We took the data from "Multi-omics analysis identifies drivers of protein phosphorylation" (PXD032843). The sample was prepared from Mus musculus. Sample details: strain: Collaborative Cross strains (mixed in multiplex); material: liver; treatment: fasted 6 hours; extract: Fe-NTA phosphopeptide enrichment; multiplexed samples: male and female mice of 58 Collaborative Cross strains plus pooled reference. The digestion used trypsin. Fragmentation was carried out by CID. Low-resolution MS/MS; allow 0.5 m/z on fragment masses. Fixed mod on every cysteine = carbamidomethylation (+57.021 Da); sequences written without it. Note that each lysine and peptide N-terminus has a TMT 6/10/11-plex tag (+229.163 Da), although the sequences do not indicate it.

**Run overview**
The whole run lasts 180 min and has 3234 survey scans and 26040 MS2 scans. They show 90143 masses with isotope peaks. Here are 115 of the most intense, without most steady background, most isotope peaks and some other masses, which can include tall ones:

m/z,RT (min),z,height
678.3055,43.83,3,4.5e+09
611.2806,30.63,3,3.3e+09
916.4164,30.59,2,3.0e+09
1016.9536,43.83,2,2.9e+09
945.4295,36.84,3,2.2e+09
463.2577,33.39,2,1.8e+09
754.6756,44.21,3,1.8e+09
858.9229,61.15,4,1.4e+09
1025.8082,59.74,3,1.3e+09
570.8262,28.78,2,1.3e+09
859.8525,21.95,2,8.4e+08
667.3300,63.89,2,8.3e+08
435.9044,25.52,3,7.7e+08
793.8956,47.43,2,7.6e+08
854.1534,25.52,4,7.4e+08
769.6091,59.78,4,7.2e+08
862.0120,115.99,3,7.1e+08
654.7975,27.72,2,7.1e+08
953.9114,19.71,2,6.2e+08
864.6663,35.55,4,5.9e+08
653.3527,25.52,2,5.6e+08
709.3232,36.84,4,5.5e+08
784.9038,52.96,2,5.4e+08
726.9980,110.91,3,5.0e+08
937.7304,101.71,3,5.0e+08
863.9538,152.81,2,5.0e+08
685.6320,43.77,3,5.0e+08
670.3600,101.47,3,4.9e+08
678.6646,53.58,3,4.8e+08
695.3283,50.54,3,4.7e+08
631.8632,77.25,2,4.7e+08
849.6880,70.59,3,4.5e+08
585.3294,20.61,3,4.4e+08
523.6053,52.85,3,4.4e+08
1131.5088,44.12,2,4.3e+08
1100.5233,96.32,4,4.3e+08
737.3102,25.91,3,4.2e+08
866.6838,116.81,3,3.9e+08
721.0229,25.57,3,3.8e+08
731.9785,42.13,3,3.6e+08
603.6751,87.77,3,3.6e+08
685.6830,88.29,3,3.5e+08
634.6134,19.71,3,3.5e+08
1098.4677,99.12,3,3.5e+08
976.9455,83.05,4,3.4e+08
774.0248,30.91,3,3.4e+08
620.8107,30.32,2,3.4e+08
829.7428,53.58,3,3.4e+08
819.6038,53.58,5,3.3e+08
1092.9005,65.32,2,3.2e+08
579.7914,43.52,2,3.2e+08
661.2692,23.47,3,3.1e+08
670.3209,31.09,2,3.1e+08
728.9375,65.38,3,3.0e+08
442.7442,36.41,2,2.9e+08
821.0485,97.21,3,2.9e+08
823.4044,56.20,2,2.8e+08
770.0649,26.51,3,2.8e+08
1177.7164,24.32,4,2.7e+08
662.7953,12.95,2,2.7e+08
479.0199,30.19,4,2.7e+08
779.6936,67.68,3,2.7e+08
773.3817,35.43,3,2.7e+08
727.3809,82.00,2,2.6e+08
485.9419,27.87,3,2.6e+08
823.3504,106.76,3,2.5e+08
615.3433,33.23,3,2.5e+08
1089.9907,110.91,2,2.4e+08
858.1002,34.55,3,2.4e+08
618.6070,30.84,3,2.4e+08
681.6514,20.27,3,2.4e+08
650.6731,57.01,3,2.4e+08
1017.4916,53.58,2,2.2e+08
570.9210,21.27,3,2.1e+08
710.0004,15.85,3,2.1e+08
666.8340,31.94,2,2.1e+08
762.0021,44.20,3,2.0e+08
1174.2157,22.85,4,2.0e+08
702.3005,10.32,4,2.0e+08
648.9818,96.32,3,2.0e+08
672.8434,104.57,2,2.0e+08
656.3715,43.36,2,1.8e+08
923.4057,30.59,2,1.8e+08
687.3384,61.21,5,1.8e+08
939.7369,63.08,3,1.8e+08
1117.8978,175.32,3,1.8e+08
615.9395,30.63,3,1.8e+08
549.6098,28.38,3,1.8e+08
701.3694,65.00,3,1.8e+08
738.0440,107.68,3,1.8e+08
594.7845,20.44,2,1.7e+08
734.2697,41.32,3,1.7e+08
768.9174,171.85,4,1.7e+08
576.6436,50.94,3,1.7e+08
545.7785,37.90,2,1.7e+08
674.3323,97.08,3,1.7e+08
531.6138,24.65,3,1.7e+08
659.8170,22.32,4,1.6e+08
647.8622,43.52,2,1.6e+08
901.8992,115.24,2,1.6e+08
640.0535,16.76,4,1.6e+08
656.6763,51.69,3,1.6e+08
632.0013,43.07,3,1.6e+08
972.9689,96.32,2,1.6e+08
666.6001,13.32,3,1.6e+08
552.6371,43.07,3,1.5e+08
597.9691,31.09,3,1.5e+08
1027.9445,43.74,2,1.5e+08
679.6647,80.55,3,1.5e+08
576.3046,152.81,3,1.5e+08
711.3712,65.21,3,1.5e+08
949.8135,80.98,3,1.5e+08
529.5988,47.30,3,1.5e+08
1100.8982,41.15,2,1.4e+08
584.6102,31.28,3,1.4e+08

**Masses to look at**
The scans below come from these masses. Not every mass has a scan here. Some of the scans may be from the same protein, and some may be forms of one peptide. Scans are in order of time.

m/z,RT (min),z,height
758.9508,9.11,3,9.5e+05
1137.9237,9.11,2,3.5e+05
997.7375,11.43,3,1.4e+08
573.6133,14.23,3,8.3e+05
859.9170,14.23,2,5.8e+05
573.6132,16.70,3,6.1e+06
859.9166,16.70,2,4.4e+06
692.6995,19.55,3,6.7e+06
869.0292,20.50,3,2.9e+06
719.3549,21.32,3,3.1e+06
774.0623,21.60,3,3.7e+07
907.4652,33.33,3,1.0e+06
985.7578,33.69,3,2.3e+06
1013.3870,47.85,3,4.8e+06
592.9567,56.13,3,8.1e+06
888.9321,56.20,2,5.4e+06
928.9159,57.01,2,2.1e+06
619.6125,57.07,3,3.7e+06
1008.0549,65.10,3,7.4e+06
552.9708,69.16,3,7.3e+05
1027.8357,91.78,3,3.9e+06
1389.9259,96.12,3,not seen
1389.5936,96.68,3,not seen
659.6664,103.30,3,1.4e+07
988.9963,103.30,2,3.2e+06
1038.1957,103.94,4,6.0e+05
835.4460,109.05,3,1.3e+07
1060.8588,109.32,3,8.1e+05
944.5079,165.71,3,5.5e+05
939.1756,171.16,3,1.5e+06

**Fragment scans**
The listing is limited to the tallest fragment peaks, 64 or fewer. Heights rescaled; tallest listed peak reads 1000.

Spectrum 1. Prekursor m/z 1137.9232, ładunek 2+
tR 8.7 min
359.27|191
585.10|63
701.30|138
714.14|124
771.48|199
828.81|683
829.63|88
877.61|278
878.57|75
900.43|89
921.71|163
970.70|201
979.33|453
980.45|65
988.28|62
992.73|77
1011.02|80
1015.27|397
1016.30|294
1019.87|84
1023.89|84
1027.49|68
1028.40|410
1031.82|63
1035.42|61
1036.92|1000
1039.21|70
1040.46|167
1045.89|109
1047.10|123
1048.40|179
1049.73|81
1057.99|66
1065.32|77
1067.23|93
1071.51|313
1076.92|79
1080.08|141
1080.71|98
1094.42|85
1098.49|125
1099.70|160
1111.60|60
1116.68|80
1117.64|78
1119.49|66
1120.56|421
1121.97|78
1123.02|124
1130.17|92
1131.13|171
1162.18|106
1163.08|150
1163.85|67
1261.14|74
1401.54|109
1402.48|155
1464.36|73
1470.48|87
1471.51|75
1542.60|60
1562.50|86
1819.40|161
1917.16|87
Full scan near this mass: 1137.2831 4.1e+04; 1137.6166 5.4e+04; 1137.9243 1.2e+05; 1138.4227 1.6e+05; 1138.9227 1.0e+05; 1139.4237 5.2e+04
Peak identities: 828.81 b(13)-H3PO4^2+, 979.33 b(16)-H3PO4^2+, 1015.27 b(7), 1016.30 b(7) isotope, 771.48 b(12)-H3PO4^2+ or b(5), 359.27 b(1), 1819.40 y(16), 701.30 b(10)^2+, 714.14 b(4), 1047.10 y(10)-H3PO4, 1401.54 b(10), 1162.18 y(11)-H3PO4, 1130.17 b(8), 900.43 b(6), 1470.48 b(11)-H3PO4, 1471.51 b(11)-H3PO4 isotope, 585.10 b(3)
Proposed peptides:
- EPEEGEDDRDS(ph)ANGEDDS | confident, 98%
Source protein: Heterogeneous nuclear ribonucleoproteins C1/C2 (Hnrnpc, Q9Z204)

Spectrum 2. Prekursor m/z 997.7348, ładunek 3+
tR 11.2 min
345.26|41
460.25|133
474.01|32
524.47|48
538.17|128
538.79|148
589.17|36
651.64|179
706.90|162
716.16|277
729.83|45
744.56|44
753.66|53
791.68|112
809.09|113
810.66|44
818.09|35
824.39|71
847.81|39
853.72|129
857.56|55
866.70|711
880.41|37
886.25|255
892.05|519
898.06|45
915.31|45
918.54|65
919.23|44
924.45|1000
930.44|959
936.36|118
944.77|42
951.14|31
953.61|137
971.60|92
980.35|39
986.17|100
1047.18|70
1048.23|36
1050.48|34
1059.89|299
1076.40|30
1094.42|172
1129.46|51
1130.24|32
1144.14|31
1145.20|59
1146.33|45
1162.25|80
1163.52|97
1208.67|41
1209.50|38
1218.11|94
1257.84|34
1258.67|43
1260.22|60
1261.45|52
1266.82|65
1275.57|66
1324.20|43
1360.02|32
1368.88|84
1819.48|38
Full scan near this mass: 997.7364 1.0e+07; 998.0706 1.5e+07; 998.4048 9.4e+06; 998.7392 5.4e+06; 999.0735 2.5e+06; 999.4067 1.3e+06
Peak identities: 930.44 b(21)-H2O^3+ or b(21)-NH3^3+, 866.70 b(11)^2+, 1059.89 b(14)^2+, 716.16 y(6), 651.64 b(7)^2+, 1094.42 b(15)-H2O^2+ or b(15)-NH3^2+, 706.90 b(14)^3+ or b(8)-H2O^2+, 538.79 b(5)^2+, 460.25 b(2), 853.72 b(19)-H2O^3+ or b(19)-NH3^3+, 936.36 b(21)^3+, 809.09 b(10)^2+, 1266.82 y(20)^2+, 918.54 a(4), 1260.22 y(11), 1145.20 y(10), 857.56 b(11)-H2O^2+, 1129.46 b(16)-H2O^2+, 524.47 y(10)-H3PO4^2+, 1146.33 y(10) isotope, 1324.20 y(21)^2+, 345.26 b(1), 1819.48 y(16), 589.17 b(3), 1050.48 b(14)-H2O^2+, 474.01 b(4)^2+
Proposed peptides:
- DDEKEPEEGEDDRDSANGEDDS(ph) | possible, 55%
- DDEKEPEEGEDDRDS(ph)ANGEDDS | possible, 40%
Same sequence; the site is what is uncertain.
Source protein: Heterogeneous nuclear ribonucleoproteins C1/C2 (Hnrnpc, Q9Z204)

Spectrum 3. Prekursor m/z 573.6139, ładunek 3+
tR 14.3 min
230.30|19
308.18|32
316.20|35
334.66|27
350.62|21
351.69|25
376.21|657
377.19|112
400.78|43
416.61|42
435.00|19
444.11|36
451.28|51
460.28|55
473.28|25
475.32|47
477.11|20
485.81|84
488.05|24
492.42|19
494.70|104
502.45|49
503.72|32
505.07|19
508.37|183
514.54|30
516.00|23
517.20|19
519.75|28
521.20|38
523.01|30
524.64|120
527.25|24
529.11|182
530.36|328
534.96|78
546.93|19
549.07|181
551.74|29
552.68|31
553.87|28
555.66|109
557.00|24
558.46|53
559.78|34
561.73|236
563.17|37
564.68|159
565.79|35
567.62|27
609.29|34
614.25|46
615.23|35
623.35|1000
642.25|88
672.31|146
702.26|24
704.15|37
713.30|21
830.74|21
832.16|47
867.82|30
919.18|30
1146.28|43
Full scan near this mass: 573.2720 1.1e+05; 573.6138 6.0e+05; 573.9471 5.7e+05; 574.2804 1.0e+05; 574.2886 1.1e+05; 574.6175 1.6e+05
Peak identities: 376.21 y(1), 530.36 b(8)-H2O^2+, 508.37 y(7)^2+, 672.31 b(10)^2+, 377.19 y(1) isotope, 494.70 b(7)-H2O^2+, 642.25 y(3), 460.28 b(6)^2+, 475.32 y(2), 400.78 y(5)^2+, 416.61 b(5)^2+, 704.15 b(4), 444.11 y(6)^2+, 308.18 y(4)-H3PO4^2+, 503.72 b(7)^2+, 351.69 y(5)-H3PO4^2+, 713.30 y(4)
Proposed peptides:
- SEEEQSSAS(ph)VK | probable, 95%
Source protein: Heterogeneous nuclear ribonucleoproteins C1/C2 (Hnrnpc, Q9Z204)

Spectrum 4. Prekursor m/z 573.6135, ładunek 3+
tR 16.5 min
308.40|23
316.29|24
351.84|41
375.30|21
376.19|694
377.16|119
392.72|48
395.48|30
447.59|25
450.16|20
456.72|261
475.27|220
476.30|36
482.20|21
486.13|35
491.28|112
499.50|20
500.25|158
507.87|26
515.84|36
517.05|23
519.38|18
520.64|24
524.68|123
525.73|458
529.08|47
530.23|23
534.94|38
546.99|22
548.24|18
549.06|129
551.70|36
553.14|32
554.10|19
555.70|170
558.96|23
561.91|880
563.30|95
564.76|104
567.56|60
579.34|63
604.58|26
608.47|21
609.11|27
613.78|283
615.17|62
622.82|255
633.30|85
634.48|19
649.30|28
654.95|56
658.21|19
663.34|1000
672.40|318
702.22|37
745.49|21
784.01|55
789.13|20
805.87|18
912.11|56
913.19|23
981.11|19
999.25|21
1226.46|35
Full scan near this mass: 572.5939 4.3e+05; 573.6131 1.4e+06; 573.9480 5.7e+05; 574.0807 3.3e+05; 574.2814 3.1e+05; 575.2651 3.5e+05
The same precursor as scan 3, but 2 min later. A modification may sit on another residue here, which would move the fragments between the two sites. Shared peaks include that scan's b(10)^2+, y(1) and y(2).
Peak identities: 663.34 b(10)-H2O^2+, 561.91 y(3), 376.19 y(1), 525.73 b(2), 672.40 b(10)^2+, 613.78 b(9)-H2O^2+, 456.72 b(5)^2+, 622.82 b(9)^2+, 475.27 y(2), 500.25 b(6)^2+, 377.16 y(1) isotope, 491.28 b(6)-H2O^2+, 633.30 y(4), 615.17 y(4)-H2O, 654.95 b(3), 912.11 b(5), 784.01 b(4), 702.22 y(5)-H2O, 476.30 y(2) isotope, 507.87 b(2)-H2O, 913.19 b(5) isotope, 999.25 b(6), 634.48 y(4) isotope
Proposed peptides:
- S(ph)EEEQSSASVK | confident, 99%
Source protein: Heterogeneous nuclear ribonucleoproteins C1/C2 (Hnrnpc, Q9Z204)

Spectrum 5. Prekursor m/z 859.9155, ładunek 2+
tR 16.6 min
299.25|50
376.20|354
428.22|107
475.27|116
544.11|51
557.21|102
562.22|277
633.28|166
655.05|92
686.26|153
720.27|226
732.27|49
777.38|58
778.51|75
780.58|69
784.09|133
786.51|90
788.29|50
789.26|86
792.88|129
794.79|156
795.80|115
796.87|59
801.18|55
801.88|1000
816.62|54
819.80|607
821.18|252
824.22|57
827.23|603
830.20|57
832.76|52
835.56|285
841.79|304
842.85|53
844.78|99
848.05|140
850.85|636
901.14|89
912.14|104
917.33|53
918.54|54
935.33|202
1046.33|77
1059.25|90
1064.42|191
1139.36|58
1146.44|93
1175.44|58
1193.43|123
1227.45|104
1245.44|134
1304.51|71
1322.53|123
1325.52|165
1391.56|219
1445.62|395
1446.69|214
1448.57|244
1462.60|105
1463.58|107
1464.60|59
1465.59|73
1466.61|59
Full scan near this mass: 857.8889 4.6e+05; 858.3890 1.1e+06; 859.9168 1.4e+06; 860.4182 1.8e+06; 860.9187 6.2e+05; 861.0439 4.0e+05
The same neutral mass as scan 4, at another charge and at about the same time. Shared peaks include that scan's b(3), b(4), b(5), y(1), y(2), y(3) and y(4).
Peak identities: 850.85 p-H2O^2+, 376.20 y(1), 562.22 y(3), 720.27 y(5), 935.33 y(7), 1064.42 y(8), 633.28 y(4), 686.26 b(4)-H3PO4, 1245.44 b(10)-H3PO4, 784.09 b(4), 1193.43 y(9), 1322.53 y(10), 475.27 y(2), 428.22 b(2)-H3PO4, 912.14 b(5), 557.21 b(3)-H3PO4, 1146.44 b(9)-H3PO4, 655.05 b(3), 1059.25 b(8)-H3PO4, 901.14 b(6)-H3PO4, 789.26 y(6)-H2O, 1046.33 y(8)-H2O, 1304.51 y(10)-H2O, 1175.44 y(9)-H2O, 1139.36 b(8)-H2O, 917.33 y(7)-H2O
Proposed peptides:
- S(ph)EEEQSSASVK | confident, 99%
Source protein: Heterogeneous nuclear ribonucleoproteins C1/C2 (Hnrnpc, Q9Z204)

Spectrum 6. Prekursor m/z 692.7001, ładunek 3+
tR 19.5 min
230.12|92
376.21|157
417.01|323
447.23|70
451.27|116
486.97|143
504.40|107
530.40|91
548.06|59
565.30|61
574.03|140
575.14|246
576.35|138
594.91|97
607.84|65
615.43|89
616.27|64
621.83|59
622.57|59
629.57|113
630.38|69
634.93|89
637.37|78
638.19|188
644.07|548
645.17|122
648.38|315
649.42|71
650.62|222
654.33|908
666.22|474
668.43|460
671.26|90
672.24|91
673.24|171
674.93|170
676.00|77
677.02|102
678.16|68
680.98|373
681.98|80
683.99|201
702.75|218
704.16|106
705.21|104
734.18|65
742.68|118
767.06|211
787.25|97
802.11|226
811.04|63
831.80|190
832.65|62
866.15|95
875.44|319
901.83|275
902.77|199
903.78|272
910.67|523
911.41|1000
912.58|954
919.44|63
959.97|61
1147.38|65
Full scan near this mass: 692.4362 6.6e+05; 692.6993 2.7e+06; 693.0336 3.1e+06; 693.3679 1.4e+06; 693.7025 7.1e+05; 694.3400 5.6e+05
Relative to scan 3, the neutral mass is about 357.26 Da heavier. Recurring here: that scan's b(4), b(10)^2+ and y(1).
Peak identities: 417.01 y(3)^2+ or b(5)^2+, 575.14 b(3), 802.11 b(11)-H3PO4^2+, 767.06 y(10)-H3PO4^2+, 638.19 y(8)-H3PO4^2+, 376.21 y(1), 486.97 y(5)-H3PO4^2+, 574.03 b(9)-H3PO4^2+ or y(7)-H3PO4^2+, 451.27 b(6)-H2O^2+ or y(4)-H3PO4^2+, 704.16 b(4), 672.24 b(10)^2+, 530.40 b(8)-H2O^2+ or y(6)-H3PO4^2+, 919.44 b(6)
Proposed peptides:
- SEEEQSSAS(ph)VKK | probable, 90%
Source protein: Heterogeneous nuclear ribonucleoproteins C1/C2 (Hnrnpc, Q9Z204)

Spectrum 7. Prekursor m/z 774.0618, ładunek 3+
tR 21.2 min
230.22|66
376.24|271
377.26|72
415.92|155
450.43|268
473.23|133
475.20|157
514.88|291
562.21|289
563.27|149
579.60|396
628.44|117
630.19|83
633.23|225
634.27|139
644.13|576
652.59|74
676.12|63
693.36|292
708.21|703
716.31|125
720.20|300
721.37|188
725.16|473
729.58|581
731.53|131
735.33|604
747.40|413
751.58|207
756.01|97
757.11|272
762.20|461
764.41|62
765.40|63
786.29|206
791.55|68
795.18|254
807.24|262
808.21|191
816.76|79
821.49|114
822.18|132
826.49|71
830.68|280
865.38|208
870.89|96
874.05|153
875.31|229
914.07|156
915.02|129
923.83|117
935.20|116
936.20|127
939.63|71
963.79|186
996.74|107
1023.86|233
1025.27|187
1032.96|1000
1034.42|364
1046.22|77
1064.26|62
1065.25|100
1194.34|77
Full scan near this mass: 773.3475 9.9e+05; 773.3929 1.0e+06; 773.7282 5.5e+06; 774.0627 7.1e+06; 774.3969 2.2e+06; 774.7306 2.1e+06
Peak identities: 708.21 b(8)-H3PO4^2+, 644.13 b(7)-H3PO4^2+, 579.60 b(6)-H3PO4^2+, 720.20 y(5), 514.88 b(5)-H3PO4^2+, 562.21 y(3), 757.11 b(8)^2+, 376.24 y(1), 450.43 b(4)-H3PO4^2+, 807.24 y(6), 633.23 y(4), 751.58 b(9)-H3PO4^2+, 475.20 y(2), 415.92 b(3)^2+, 874.05 b(12)-H3PO4^2+, 473.23 b(2), 923.83 y(12)^2+ or b(13)-H3PO4^2+, 628.44 b(6)^2+, 935.20 y(7), 652.59 y(10)-H2O^2+, 377.26 y(1) isotope, 939.63 y(13)-H3PO4^2+, 1064.26 y(8)
Proposed peptides:
- NEKS(ph)EEEQSSASVK with an M+1 precursor | probable, 90%
Source protein: Heterogeneous nuclear ribonucleoproteins C1/C2 (Hnrnpc, Q9Z204)

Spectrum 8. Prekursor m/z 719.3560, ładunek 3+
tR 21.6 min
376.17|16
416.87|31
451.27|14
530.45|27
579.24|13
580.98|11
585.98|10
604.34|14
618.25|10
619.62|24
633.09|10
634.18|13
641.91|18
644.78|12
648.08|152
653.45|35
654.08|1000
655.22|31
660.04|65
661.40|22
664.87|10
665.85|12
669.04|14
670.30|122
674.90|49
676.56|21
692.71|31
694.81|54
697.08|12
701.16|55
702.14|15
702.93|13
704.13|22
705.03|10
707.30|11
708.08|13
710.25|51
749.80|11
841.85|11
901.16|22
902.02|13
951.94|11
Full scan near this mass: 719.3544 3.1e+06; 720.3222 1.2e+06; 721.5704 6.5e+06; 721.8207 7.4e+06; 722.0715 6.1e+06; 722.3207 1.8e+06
Peak identities: 654.08 b(9)-H2O^2+, 416.87 y(3)^2+
Proposed peptides:
- S(ph)EEEQSSAS(ph)VKK | possible, 40%
- SEEEQS(ph)SAS(ph)VKK | unlikely, 20%
- S(ph)EEEQSS(ph)ASVKK | unlikely, 15%
- SEEEQS(ph)S(ph)ASVKK | unlikely, 5%
- anything else | unlikely, 20%
Same sequence; the site is what is uncertain.
Source protein: Heterogeneous nuclear ribonucleoproteins C1/C2 (Hnrnpc, Q9Z204)

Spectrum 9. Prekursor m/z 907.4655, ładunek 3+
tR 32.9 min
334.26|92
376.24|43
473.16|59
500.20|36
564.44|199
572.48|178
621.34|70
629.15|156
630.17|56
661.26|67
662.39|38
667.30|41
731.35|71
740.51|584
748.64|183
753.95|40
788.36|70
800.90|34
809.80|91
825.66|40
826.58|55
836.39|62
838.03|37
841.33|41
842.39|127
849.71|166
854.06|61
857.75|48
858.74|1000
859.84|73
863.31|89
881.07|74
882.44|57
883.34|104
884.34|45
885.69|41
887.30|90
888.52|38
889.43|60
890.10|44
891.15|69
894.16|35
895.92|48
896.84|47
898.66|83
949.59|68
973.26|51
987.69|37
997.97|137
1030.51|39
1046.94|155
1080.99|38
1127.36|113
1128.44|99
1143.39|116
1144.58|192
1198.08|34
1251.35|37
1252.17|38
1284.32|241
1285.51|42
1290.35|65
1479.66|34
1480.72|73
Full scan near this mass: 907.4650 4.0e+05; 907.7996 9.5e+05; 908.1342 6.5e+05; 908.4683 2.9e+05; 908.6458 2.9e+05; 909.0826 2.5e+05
Peak identities: 740.51 y(13)^2+, 564.44 y(3) or y(9)^2+, 748.64 b(13)-H3PO4^2+ or y(5), 572.48 b(9)-H3PO4^2+, 629.15 b(3), 1046.94 y(19)^2+, 997.97 y(18)^2+, 1143.39 b(9)-H3PO4, 1127.36 y(9), 1128.44 y(9) isotope, 661.26 y(4), 630.17 b(3) isotope, 376.24 y(1), 825.66 b(15)-H3PO4^2+, 753.95 b(12)^2+, 662.39 y(4) isotope, 500.20 b(2), 1479.66 y(13)
Proposed peptides:
- NREPPPPGS(ph)PPASPGPQSPSTK | probable, 95%
Source protein: Ral guanine nucleotide dissociation stimulator-like 3 (Rgl3, Q3UYI5)

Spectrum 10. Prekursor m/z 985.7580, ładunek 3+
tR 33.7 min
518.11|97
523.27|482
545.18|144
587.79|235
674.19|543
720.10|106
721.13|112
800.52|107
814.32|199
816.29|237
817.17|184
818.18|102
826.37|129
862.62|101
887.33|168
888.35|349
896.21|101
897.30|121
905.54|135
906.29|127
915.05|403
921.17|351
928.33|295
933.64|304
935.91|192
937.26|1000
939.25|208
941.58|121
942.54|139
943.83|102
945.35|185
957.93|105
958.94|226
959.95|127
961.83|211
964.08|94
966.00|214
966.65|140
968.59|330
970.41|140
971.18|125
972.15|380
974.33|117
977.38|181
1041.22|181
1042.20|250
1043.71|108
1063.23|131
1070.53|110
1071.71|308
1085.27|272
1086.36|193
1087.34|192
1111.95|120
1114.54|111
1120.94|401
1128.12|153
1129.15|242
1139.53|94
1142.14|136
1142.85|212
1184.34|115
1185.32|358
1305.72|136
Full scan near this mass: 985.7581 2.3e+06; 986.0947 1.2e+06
Peak identities: 816.29 b(7), 1142.85 y(23)^2+, 935.91 y(18)^2+, 1041.22 y(9), 887.33 y(7) or y(17)^2+, 970.41 b(9), 1070.53 y(21)^2+, 800.52 y(15)^2+, 957.93 b(19)^2+, 518.11 b(3)
Proposed peptides:
- NSSPGGSPGDPSSPTSSVSPGS(ph)PPSS(ph)PR | possible, 55%
- NSSPGGSPGDPSSPTSSVSPGS(ph)PPS(ph)SPR | unlikely, 15%
- NSSPGGSPGDPSSPTSSVS(ph)PGSPPSS(ph)PR | unlikely, 5%
- anything else | unlikely, 25%
Same sequence; the site is what is uncertain.
Source protein: Ral guanine nucleotide dissociation stimulator-like 3 (Rgl3, Q3UYI5), if the peptide is right

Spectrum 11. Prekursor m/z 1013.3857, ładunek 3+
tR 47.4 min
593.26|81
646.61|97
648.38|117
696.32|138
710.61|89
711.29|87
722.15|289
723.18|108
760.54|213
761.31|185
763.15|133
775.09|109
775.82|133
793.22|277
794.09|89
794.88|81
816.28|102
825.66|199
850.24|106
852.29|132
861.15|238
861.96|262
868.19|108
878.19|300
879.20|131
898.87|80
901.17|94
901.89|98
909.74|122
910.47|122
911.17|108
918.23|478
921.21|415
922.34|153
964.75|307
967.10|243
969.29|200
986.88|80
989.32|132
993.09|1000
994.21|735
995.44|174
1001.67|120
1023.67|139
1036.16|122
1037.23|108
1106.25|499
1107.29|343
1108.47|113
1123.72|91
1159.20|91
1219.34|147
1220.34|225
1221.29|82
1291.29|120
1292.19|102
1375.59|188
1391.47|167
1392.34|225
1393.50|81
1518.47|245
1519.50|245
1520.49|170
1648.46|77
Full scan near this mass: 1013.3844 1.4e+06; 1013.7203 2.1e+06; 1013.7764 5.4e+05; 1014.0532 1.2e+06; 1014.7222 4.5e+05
Peak identities: 993.09 y(8), 994.21 y(8) isotope, 1106.25 y(9), 918.23 b(16)-H3PO4^2+, 921.21 b(7), 1107.29 y(9) isotope, 878.19 y(7), 722.15 b(4), 793.22 b(5), 1519.50 b(12) isotope, 1518.47 b(12), 1220.34 b(10)-H3PO4, 760.54 y(13)^2+, 825.66 y(14)^2+, 1391.47 y(12), 922.34 b(7) isotope, 1219.34 y(10), 696.32 y(12)^2+, 763.15 y(6), 879.20 y(7) isotope, 910.47 b(15)^2+, 1001.67 y(17)^2+, 723.18 b(4) isotope, 850.24 b(6), 901.17 b(15)-H2O^2+, 1123.72 y(20)^2+, 710.61 b(12)-H3PO4^2+, 794.09 b(5) isotope, 1221.29 b(10)-H3PO4 isotope, 593.26 b(3)
Proposed peptides:
- M(ox)ESEAGADDS(ph)AEEGDLLDDDDNEDR | confident, 99%
Source protein: Heterogeneous nuclear ribonucleoproteins C1/C2 (Hnrnpc, Q9Z204)

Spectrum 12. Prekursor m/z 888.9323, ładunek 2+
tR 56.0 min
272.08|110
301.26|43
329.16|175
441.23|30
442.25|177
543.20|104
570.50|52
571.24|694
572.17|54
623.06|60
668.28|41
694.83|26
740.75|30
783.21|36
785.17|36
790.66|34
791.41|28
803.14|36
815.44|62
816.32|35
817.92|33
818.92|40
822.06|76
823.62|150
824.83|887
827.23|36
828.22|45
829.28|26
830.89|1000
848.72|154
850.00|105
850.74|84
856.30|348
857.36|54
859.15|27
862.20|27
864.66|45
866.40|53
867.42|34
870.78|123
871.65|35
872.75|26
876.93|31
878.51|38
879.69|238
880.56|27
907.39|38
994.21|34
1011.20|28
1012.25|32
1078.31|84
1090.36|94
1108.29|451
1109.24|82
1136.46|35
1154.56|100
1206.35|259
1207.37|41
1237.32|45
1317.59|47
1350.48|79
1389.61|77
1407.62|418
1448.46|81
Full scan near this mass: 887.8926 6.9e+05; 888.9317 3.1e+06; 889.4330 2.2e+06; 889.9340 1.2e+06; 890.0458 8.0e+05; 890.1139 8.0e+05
Peak identities: 571.24 b(3), 1108.29 y(11)-H3PO4, 1407.62 b(12)-H3PO4, 1206.35 y(11), 879.69 p-H2O^2+, 442.25 b(2), 329.16 b(1), 272.08 y(2), 543.20 a(3), 1154.56 b(9), 1109.24 y(11)-H3PO4 isotope, 1448.46 y(13), 1350.48 y(13)-H3PO4, 623.06 y(5), 572.17 b(3) isotope, 1317.59 y(12)-H2O, 301.26 a(1), 1207.37 y(11) isotope, 907.39 b(7), 783.21 y(6), 1136.46 b(9)-H2O, 994.21 y(9)-H2O, 1012.25 y(9)
Proposed peptides:
- VIEPPAASCPSS(ph)PR | probable, 90%
- VIEPPAASCPS(ph)SPR | unlikely, 5%
Same sequence; the site is what is uncertain.
Source protein: Ral guanine nucleotide dissociation stimulator-like 3 (Rgl3, Q3UYI5)

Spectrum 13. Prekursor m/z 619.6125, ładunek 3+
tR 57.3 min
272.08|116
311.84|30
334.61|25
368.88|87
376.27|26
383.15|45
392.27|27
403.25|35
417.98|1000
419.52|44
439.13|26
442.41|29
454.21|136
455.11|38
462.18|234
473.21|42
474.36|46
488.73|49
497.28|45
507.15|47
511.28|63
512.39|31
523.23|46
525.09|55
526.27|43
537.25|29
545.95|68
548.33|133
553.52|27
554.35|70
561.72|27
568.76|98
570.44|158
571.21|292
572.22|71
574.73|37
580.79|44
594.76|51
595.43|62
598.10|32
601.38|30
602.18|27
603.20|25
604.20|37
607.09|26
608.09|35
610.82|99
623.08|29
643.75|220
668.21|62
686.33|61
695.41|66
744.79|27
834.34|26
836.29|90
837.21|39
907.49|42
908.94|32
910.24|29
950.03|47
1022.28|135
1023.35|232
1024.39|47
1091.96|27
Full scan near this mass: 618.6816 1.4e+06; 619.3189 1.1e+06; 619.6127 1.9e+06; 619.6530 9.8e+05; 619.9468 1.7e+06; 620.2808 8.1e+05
Against scan 12, the neutral mass is about 79.97 Da heavier. Recurring here: scan 12's b(3), b(7), y(2) and y(5).
Peak identities: 571.21 b(3), 462.18 y(8)-H3PO4^2+, 643.75 y(11)^2+, 454.21 b(7)^2+, 272.08 y(2), 568.76 b(9)-H3PO4^2+, 836.29 b(6), 572.22 b(3) isotope, 668.21 b(4), 525.09 y(5)-H3PO4, 488.73 b(8)-H3PO4^2+, 950.03 y(7), 907.49 b(7), 837.21 b(6) isotope, 623.08 y(5), 439.13 y(3)
Proposed peptides:
- VIEPPAAS(ph)CPSS(ph)PR | probable, 95%
- VIEPPAAS(ph)CPS(ph)SPR | unlikely, 5%
Same sequence; the site is what is uncertain.
Source protein: Ral guanine nucleotide dissociation stimulator-like 3 (Rgl3, Q3UYI5)

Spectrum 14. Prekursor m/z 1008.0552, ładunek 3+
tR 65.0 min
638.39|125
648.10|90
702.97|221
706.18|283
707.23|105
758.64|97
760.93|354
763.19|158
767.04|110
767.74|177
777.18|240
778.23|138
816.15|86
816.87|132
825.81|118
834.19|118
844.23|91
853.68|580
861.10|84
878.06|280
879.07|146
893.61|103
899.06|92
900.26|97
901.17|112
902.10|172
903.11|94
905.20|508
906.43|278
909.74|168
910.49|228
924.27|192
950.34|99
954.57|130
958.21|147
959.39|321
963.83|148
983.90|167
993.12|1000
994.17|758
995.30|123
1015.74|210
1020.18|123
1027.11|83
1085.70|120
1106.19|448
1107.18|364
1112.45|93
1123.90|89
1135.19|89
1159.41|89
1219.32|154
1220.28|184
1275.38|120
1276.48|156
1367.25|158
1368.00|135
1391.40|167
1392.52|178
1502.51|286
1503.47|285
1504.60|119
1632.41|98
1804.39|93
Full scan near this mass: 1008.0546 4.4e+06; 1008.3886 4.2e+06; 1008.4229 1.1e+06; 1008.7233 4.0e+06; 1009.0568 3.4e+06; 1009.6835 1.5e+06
Relative to scan 11, this peptide measures about 15.99 Da lighter. Recurring here: that scan's y(6), y(7), y(8), y(9), y(10), y(12) and y(13)^2+. Moved by the same mass, divided by the ion's charge: that scan's b(4) to 706.18, b(5) to 777.18, b(6) to 834.19, b(7) to 905.20, b(15)^2+ to 902.10.
Peak identities: 993.12 y(8), 994.17 y(8) isotope, 853.68 b(15)-H3PO4^2+, 905.20 b(7), 1106.19 y(9), 1107.18 y(9) isotope, 760.93 y(13)^2+, 1502.51 b(12) or y(13)-H2O, 706.18 b(4), 878.06 y(7), 777.18 b(5), 1015.74 b(17)^2+, 1392.52 y(12) isotope, 902.10 b(15)^2+, 909.74 b(16)-H3PO4^2+, 1391.40 y(12), 763.19 y(6), 1219.32 y(10), 879.07 y(7) isotope, 778.23 b(5) isotope, 1020.18 b(8), 1275.38 b(11)-H3PO4, 1085.70 y(19)-H2O^2+, 834.19 b(6), 767.04 b(13)-H3PO4^2+, 707.23 b(4) isotope, 1632.41 y(14)-NH3, 648.10 y(5), 1135.19 b(9), 861.10 y(7)-NH3 or y(15)^2+
Proposed peptides:
- MESEAGADDS(ph)AEEGDLLDDDDNEDR | confident, 99%
Source protein: Heterogeneous nuclear ribonucleoproteins C1/C2 (Hnrnpc, Q9Z204)

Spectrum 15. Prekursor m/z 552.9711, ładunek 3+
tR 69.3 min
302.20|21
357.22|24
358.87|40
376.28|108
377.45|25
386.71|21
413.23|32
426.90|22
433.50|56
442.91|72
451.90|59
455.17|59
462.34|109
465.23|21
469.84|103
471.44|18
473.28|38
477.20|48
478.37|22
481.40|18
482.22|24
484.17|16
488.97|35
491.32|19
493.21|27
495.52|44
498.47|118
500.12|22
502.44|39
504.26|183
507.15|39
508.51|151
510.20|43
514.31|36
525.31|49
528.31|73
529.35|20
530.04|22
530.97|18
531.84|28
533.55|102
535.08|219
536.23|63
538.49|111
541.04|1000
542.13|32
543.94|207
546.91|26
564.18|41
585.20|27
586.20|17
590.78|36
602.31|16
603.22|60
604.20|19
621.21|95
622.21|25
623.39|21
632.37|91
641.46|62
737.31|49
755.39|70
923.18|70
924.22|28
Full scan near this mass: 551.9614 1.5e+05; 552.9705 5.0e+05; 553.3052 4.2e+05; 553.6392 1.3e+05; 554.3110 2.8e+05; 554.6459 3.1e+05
Peak identities: 498.47 b(9)-H3PO4^2+, 538.49 b(9)-H2O^2+, 462.34 b(7)^2+, 376.28 y(1), 469.84 b(8)-H3PO4^2+, 621.21 y(4), 632.37 b(11)-H2O^2+, 755.39 b(5), 451.90 y(7)^2+, 737.31 b(5)-H2O, 477.20 y(2), 564.18 y(3), 622.21 y(4) isotope, 377.45 y(1) isotope
Proposed peptides:
- SLS(ph)ASPALGSTK | unlikely, 30%
- S(ph)LSASPALGSTK | unlikely, 30%
- SLSAS(ph)PALGSTK | unlikely, 25%
Same sequence; the site is what is uncertain.
Source protein: NAD kinase (Nadk, P58058)

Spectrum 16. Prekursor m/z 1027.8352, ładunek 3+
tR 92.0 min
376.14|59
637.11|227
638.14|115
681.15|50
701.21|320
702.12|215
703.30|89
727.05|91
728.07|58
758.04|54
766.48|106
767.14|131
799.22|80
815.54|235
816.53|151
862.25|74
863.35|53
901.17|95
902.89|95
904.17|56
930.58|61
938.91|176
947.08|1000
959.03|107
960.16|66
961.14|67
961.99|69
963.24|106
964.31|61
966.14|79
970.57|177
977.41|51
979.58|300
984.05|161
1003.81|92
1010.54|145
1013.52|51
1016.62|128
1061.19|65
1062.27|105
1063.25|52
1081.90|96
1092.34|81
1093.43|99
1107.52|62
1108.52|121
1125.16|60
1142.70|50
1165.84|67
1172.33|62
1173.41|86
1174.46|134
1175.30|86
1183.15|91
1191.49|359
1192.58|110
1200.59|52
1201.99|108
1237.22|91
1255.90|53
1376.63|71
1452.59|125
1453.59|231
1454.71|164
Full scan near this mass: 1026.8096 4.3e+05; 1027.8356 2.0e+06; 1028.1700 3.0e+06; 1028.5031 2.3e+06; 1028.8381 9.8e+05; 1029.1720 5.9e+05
Peak identities: 1191.49 y(19)^2+, 701.21 b(4), 815.54 y(12)^2+, 637.11 y(3), 938.91 y(15)-H3PO4^2+, 1174.46 b(20)-H3PO4^2+, 767.14 y(11)^2+, 1452.59 b(11), 638.14 y(3) isotope, 963.24 y(7)-H3PO4, 1093.43 y(18)-H3PO4^2+, 727.05 b(11)^2+, 1173.41 b(19)^2+ or y(8)-NH3, 1092.34 y(8)-H3PO4, 862.25 y(6)-H3PO4, 1107.52 b(8), 1172.33 y(8)-H2O, 964.31 y(7)-H3PO4 isotope, 376.14 y(1), 977.41 b(7)-NH3, 1142.70 y(18)^2+
Proposed peptides:
- TQNQPPVLEDTPDNIETGS(ph)VCTK | possible, 55%
- TQNQPPVLEDTPDNIETGSVCT(ph)K | unlikely, 35%
- TQNQPPVLEDTPDNIET(ph)GSVCTK | unlikely, 10%
Same sequence; the site is what is uncertain.
Source protein: Solute carrier family 23 member 1 (Slc23a1, Q9Z2J0)

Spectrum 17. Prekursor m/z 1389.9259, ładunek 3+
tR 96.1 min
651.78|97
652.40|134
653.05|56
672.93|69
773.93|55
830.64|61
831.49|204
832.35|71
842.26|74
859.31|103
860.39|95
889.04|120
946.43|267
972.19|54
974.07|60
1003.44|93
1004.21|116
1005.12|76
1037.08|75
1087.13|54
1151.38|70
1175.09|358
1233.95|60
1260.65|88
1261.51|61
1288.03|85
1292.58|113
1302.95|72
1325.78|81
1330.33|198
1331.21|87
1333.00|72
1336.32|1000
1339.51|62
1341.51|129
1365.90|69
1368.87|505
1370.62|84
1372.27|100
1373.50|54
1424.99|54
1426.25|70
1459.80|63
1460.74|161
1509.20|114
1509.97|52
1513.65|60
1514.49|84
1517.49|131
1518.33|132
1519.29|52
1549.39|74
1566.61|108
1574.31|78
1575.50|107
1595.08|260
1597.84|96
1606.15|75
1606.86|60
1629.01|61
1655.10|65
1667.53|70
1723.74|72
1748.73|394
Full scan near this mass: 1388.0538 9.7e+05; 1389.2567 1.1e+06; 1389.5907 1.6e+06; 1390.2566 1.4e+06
Peak identities: 946.43 y(14)^2+, 831.49 y(12)^2+, 889.04 y(13)^2+, 1004.21 y(15)^2+, 859.31 y(5), 651.78 y(9)^2+, 1260.65 y(20)^2+, 1459.80 y(24)-H2O^2+, 773.93 y(11)^2+
Proposed peptides:
- M(ox)ES(ph)EAGADDSAEEGDLLDDDDN(deam)EDRGDDQLELK with an M+1 precursor | possible, 45%
- M(ox)ESEAGADDS(ph)AEEGDLLDDDDNEDRGDDQLELK with an M+2 precursor | unlikely, 20%
- M(ox)ES(ph)EAGADDSAEEGDLLDDDDNEDRGDDQLELK with an M+2 precursor | unlikely, 10%
- M(ox)ES(ph)EAGADDSAEEGDLLDDDDNEDRGDDQ(deam)LELK with an M+1 precursor | unlikely, 10%
- anything else | unlikely, 15%
Source protein: Heterogeneous nuclear ribonucleoproteins C1/C2 (Hnrnpc, Q9Z204)

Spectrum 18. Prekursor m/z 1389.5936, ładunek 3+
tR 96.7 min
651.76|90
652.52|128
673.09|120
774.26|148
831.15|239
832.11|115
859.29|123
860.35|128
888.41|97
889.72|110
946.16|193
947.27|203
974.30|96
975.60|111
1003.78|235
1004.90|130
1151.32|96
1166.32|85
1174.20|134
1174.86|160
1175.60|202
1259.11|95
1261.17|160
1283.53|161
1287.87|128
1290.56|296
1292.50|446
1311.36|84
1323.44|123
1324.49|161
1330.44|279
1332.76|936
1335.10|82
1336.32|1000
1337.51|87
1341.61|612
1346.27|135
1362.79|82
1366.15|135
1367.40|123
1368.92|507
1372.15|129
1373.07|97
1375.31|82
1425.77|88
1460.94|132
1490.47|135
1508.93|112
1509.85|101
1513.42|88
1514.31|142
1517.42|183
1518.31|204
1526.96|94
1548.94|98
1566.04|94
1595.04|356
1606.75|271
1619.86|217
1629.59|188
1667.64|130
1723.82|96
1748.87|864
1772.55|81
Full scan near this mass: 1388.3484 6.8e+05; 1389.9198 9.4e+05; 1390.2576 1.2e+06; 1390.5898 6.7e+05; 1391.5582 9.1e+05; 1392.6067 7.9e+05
Peak identities: 1606.75 b(14)-H3PO4, 831.15 y(12)^2+, 946.16 y(14)^2+, 1629.59 b(13)-H2O, 1324.49 y(21)^2+, 1366.15 b(23)-H2O^2+, 1490.47 b(26)-H3PO4^2+ or a(12), 1174.20 y(18)^2+, 888.41 y(13)^2+, 1151.32 b(9), 1566.04 y(25)^2+, 1375.31 b(23)^2+
Proposed peptides:
- M(ox)ESEAGADDS(ph)AEEGDLLDDDDNEDRGDDQLELK with an M+1 precursor | possible, 60%
- M(ox)ES(ph)EAGADDSAEEGDLLDDDDNEDRGDDQLELK with an M+1 precursor | unlikely, 25%
Same sequence; the site is what is uncertain.
Source protein: Heterogeneous nuclear ribonucleoproteins C1/C2 (Hnrnpc, Q9Z204)

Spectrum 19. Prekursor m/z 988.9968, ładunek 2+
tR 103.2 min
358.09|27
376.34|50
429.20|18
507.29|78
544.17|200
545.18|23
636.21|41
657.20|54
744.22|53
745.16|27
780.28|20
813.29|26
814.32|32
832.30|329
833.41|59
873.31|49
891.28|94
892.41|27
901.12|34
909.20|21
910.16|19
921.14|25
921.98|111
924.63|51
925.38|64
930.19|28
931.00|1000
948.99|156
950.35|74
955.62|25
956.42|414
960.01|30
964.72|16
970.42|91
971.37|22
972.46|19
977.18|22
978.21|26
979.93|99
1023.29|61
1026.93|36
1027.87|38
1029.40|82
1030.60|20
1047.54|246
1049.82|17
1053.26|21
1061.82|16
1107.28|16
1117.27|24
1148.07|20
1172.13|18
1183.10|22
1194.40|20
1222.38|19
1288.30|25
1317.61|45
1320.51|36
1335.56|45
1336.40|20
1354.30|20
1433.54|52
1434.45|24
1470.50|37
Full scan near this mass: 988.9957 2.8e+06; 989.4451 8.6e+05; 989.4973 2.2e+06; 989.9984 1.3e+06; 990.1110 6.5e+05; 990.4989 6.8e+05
Peak identities: 832.30 y(5), 1047.54 b(8)-H3PO4, 544.17 b(3), 979.93 p-H2O^2+, 891.28 b(6), 507.29 y(2), 950.35 a(7), 833.41 y(5) isotope, 657.20 b(4), 744.22 b(5), 1433.54 y(10), 873.31 b(6)-H2O, 1335.56 y(10)-H3PO4, 636.21 y(3), 1470.50 b(11), 1320.51 y(9), 814.32 y(5)-H2O, 745.16 b(5) isotope, 892.41 b(6) isotope, 1434.45 y(10) isotope, 545.18 b(3) isotope, 1336.40 y(10)-H3PO4 isotope
Proposed peptides:
- QADLSFSS(ph)PVEMK | probable, 95%
Source protein: Heterogeneous nuclear ribonucleoproteins C1/C2 (Hnrnpc, Q9Z204)

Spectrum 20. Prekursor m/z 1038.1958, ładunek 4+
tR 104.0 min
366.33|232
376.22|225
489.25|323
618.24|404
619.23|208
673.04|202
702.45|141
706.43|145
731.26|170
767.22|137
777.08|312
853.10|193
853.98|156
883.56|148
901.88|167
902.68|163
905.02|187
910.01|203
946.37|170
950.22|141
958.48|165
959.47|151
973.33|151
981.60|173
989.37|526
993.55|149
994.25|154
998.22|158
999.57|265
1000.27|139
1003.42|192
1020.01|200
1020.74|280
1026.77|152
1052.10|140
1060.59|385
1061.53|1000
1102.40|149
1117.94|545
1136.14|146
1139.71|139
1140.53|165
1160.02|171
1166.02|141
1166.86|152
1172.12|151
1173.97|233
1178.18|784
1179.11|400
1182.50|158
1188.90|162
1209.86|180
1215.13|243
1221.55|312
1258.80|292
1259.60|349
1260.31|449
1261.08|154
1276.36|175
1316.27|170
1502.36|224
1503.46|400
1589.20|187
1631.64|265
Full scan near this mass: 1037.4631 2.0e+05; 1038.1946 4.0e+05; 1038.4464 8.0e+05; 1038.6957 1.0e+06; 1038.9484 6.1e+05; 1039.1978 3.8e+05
Peak identities: 1117.94 y(17)^2+, 1260.31 y(20)^2+, 618.24 y(3), 1060.59 y(16)^2+, 489.25 y(2), 777.08 b(5), 1631.64 b(13), 1173.97 y(18)^2+, 366.33 y(4)^2+, 376.22 y(1), 1502.36 b(12) or b(25)^2+, 619.23 y(3) isotope, 910.01 b(16)-H3PO4^2+, 731.26 y(4), 883.56 y(21)^3+, 706.43 b(4), 1052.10 y(16)-H2O^2+
Proposed peptides:
- MESEAGADDS(ph)AEEGDLLDDDDNEDRGDDQLELK | probable, 90%
- MES(ph)EAGADDSAEEGDLLDDDDNEDRGDDQLELK | unlikely, 10%
Same sequence; the site is what is uncertain.
Source protein: Heterogeneous nuclear ribonucleoproteins C1/C2 (Hnrnpc, Q9Z204)

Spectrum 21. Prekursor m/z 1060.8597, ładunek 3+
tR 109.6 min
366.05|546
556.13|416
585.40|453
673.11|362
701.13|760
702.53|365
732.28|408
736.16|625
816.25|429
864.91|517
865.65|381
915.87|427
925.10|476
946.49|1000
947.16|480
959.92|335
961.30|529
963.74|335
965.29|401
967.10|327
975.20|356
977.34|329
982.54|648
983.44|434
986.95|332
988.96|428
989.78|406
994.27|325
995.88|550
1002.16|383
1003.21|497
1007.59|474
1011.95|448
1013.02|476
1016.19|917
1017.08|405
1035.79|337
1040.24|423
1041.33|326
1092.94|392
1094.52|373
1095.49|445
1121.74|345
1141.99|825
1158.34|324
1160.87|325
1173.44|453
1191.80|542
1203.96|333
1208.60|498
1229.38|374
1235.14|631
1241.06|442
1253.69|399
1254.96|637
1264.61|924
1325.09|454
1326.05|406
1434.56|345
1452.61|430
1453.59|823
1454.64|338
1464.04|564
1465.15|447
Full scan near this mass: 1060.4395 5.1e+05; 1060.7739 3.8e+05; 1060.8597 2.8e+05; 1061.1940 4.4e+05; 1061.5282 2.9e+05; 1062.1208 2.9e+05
Peak identities: 946.49 b(15)^2+, 864.91 y(13)^2+, 1173.44 b(19)^2+, 1241.06 y(20)^2+, 1452.61 b(11), 816.25 y(12)^2+ or y(13)-H3PO4^2+, 915.87 y(14)^2+
Proposed peptides:
- TQNQPPVLEDTPDNIETGS(ph)VCTKV | possible, 55%
- TQNQPPVLEDTPDNIET(ph)GSVCTKV | unlikely, 25%
- TQNQPPVLEDTPDNIETGSVCT(ph)KV | unlikely, 15%
Same sequence; the site is what is uncertain.
Source protein: Solute carrier family 23 member 1 (Slc23a1, Q9Z2J0)

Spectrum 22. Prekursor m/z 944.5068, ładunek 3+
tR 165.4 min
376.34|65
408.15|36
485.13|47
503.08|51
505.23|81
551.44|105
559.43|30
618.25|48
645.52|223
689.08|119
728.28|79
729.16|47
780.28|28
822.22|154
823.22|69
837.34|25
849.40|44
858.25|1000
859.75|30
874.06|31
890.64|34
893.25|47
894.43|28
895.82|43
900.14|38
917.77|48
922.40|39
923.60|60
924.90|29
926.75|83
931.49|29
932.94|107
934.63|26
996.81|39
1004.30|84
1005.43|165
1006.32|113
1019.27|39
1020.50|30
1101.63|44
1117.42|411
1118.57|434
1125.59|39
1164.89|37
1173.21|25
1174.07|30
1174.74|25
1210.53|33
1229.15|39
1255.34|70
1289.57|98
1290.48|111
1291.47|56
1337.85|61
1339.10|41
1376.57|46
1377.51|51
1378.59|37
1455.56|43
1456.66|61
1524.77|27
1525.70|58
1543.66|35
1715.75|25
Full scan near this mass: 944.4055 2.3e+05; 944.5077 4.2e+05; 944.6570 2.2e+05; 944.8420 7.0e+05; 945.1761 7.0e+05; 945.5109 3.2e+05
Peak identities: 858.25 y(13)^2+, 1117.42 b(8), 645.52 y(9)^2+, 1005.43 b(16)^2+, 822.22 y(5), 689.08 y(10)^2+, 1289.57 y(9), 1004.30 b(7), 505.23 y(2), 728.28 b(11)^2+, 823.22 y(5) isotope, 376.34 y(1), 1525.70 b(12)-NH3, 618.25 y(3), 485.13 b(3)-H3PO4, 1376.57 y(10), 1455.56 b(11), 900.14 b(15)-H3PO4^2+, 1524.77 b(12)-H2O
Proposed peptides:
- VSS(ph)PPQVLPQLSPEQLGM(ox)IEK | likely, 70%
- VS(ph)SPPQVLPQLSPEQLGM(ox)IEK | unlikely, 15%
Same sequence; the site is what is uncertain.
Source protein: Oxysterols receptor LXR-alpha (Nr1h3, Q9Z0Y9)

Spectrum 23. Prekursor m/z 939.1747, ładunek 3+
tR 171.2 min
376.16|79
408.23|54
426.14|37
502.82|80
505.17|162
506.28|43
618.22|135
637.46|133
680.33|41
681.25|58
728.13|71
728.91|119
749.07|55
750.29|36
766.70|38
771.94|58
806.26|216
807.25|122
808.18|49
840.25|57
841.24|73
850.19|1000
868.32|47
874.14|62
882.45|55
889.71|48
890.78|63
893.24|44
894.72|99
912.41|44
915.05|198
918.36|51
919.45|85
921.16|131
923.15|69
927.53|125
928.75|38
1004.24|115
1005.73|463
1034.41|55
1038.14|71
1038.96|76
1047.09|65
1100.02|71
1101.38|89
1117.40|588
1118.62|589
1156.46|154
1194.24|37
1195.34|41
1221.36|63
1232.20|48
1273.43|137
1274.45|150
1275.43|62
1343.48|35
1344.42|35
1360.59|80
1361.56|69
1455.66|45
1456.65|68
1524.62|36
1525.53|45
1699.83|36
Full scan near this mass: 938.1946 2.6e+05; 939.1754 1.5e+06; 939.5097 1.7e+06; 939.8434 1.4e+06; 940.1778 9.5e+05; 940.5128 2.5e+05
Peak identities: 850.19 y(13)^2+, 1117.40 b(8), 1005.73 b(16)^2+, 806.26 y(5), 505.17 y(2), 1156.46 b(19)^2+, 1273.43 y(9), 618.22 y(3), 637.46 y(9)^2+, 807.25 y(5) isotope, 1004.24 b(7), 919.45 y(6), 1360.59 y(10), 376.16 y(1), 1361.56 y(10) isotope, 1456.65 y(11)-NH3, 681.25 y(10)^2+, 1455.66 b(11), 506.28 y(2) isotope, 1524.62 b(12)-H2O
Proposed peptides:
- VSS(ph)PPQVLPQLSPEQLGMIEK | likely, 80%
- VS(ph)SPPQVLPQLSPEQLGMIEK | unlikely, 20%
Same sequence; the site is what is uncertain.
Source protein: Oxysterols receptor LXR-alpha (Nr1h3, Q9Z0Y9)

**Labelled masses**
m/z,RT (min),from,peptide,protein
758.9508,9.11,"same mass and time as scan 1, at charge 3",EPEEGEDDRDS(ph)ANGEDDS,Hnrnpc
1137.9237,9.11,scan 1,EPEEGEDDRDS(ph)ANGEDDS,Hnrnpc
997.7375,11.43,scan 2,DDEKEPEEGEDDRDSANGEDDS(ph) (site uncertain),Hnrnpc
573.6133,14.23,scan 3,SEEEQSSAS(ph)VK,Hnrnpc
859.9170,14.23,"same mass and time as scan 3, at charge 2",SEEEQSSAS(ph)VK,Hnrnpc
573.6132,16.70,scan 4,S(ph)EEEQSSASVK,Hnrnpc
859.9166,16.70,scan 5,S(ph)EEEQSSASVK,Hnrnpc
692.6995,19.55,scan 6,SEEEQSSAS(ph)VKK,Hnrnpc
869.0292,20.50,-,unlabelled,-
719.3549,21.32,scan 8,S(ph)EEEQSSAS(ph)VKK (site uncertain),Hnrnpc
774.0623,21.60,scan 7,NEKS(ph)EEEQSSASVK with an M+1 precursor,Hnrnpc
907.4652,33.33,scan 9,NREPPPPGS(ph)PPASPGPQSPSTK,Rgl3
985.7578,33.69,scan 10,NSSPGGSPGDPSSPTSSVSPGS(ph)PPSS(ph)PR (uncertain),"Rgl3, if the peptide is right"
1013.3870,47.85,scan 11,M(ox)ESEAGADDS(ph)AEEGDLLDDDDNEDR,Hnrnpc
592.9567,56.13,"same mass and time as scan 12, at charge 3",VIEPPAASCPSS(ph)PR (site uncertain),Rgl3
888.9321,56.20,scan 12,VIEPPAASCPSS(ph)PR (site uncertain),Rgl3
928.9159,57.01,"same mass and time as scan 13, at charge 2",VIEPPAAS(ph)CPSS(ph)PR (site uncertain),Rgl3
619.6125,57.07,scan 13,VIEPPAAS(ph)CPSS(ph)PR (site uncertain),Rgl3
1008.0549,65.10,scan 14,MESEAGADDS(ph)AEEGDLLDDDDNEDR,Hnrnpc
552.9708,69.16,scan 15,SLS(ph)ASPALGSTK (site uncertain),Nadk
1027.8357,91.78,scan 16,TQNQPPVLEDTPDNIETGS(ph)VCTK (site uncertain),Slc23a1
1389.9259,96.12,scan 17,M(ox)ES(ph)EAGADDSAEEGDLLDDDDN(deam)EDRGDDQLELK with an M+1 precursor (modification uncertain),Hnrnpc
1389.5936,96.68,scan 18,M(ox)ESEAGADDS(ph)AEEGDLLDDDDNEDRGDDQLELK with an M+1 precursor (site uncertain),Hnrnpc
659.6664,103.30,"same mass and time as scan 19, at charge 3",QADLSFSS(ph)PVEMK,Hnrnpc
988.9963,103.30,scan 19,QADLSFSS(ph)PVEMK,Hnrnpc
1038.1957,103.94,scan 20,MESEAGADDS(ph)AEEGDLLDDDDNEDRGDDQLELK (site uncertain),Hnrnpc
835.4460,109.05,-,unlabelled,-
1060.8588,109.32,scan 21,TQNQPPVLEDTPDNIETGS(ph)VCTKV (site uncertain),Slc23a1
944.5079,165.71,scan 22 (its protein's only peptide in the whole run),VSS(ph)PPQVLPQLSPEQLGM(ox)IEK (site uncertain),Nr1h3 (rests on one peptide)
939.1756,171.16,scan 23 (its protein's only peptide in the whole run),VSS(ph)PPQVLPQLSPEQLGMIEK (site uncertain),Nr1h3 (rests on one peptide)

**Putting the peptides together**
- Scans 1, 2, 3, 4, 5, 6, 7, 8, 11, 14, 17, 18, 19 and 20: 8 peptides of Heterogeneous nuclear ribonucleoproteins C1/C2 (Hnrnpc, Q9Z204). These scans cover residues 225-252 and 259-313 of its 313 residues.
- Scans 9, 12 and 13: 2 peptides of Ral guanine nucleotide dissociation stimulator-like 3 (Rgl3, Q3UYI5). These scans cover residues 499-512 and 560-581 of its 709 residues. Scan 10 may belong here too.
- Scans 16 and 21: 2 peptides of Solute carrier family 23 member 1 (Slc23a1, Q9Z2J0). These scans cover residues 582-605 of its 605 residues.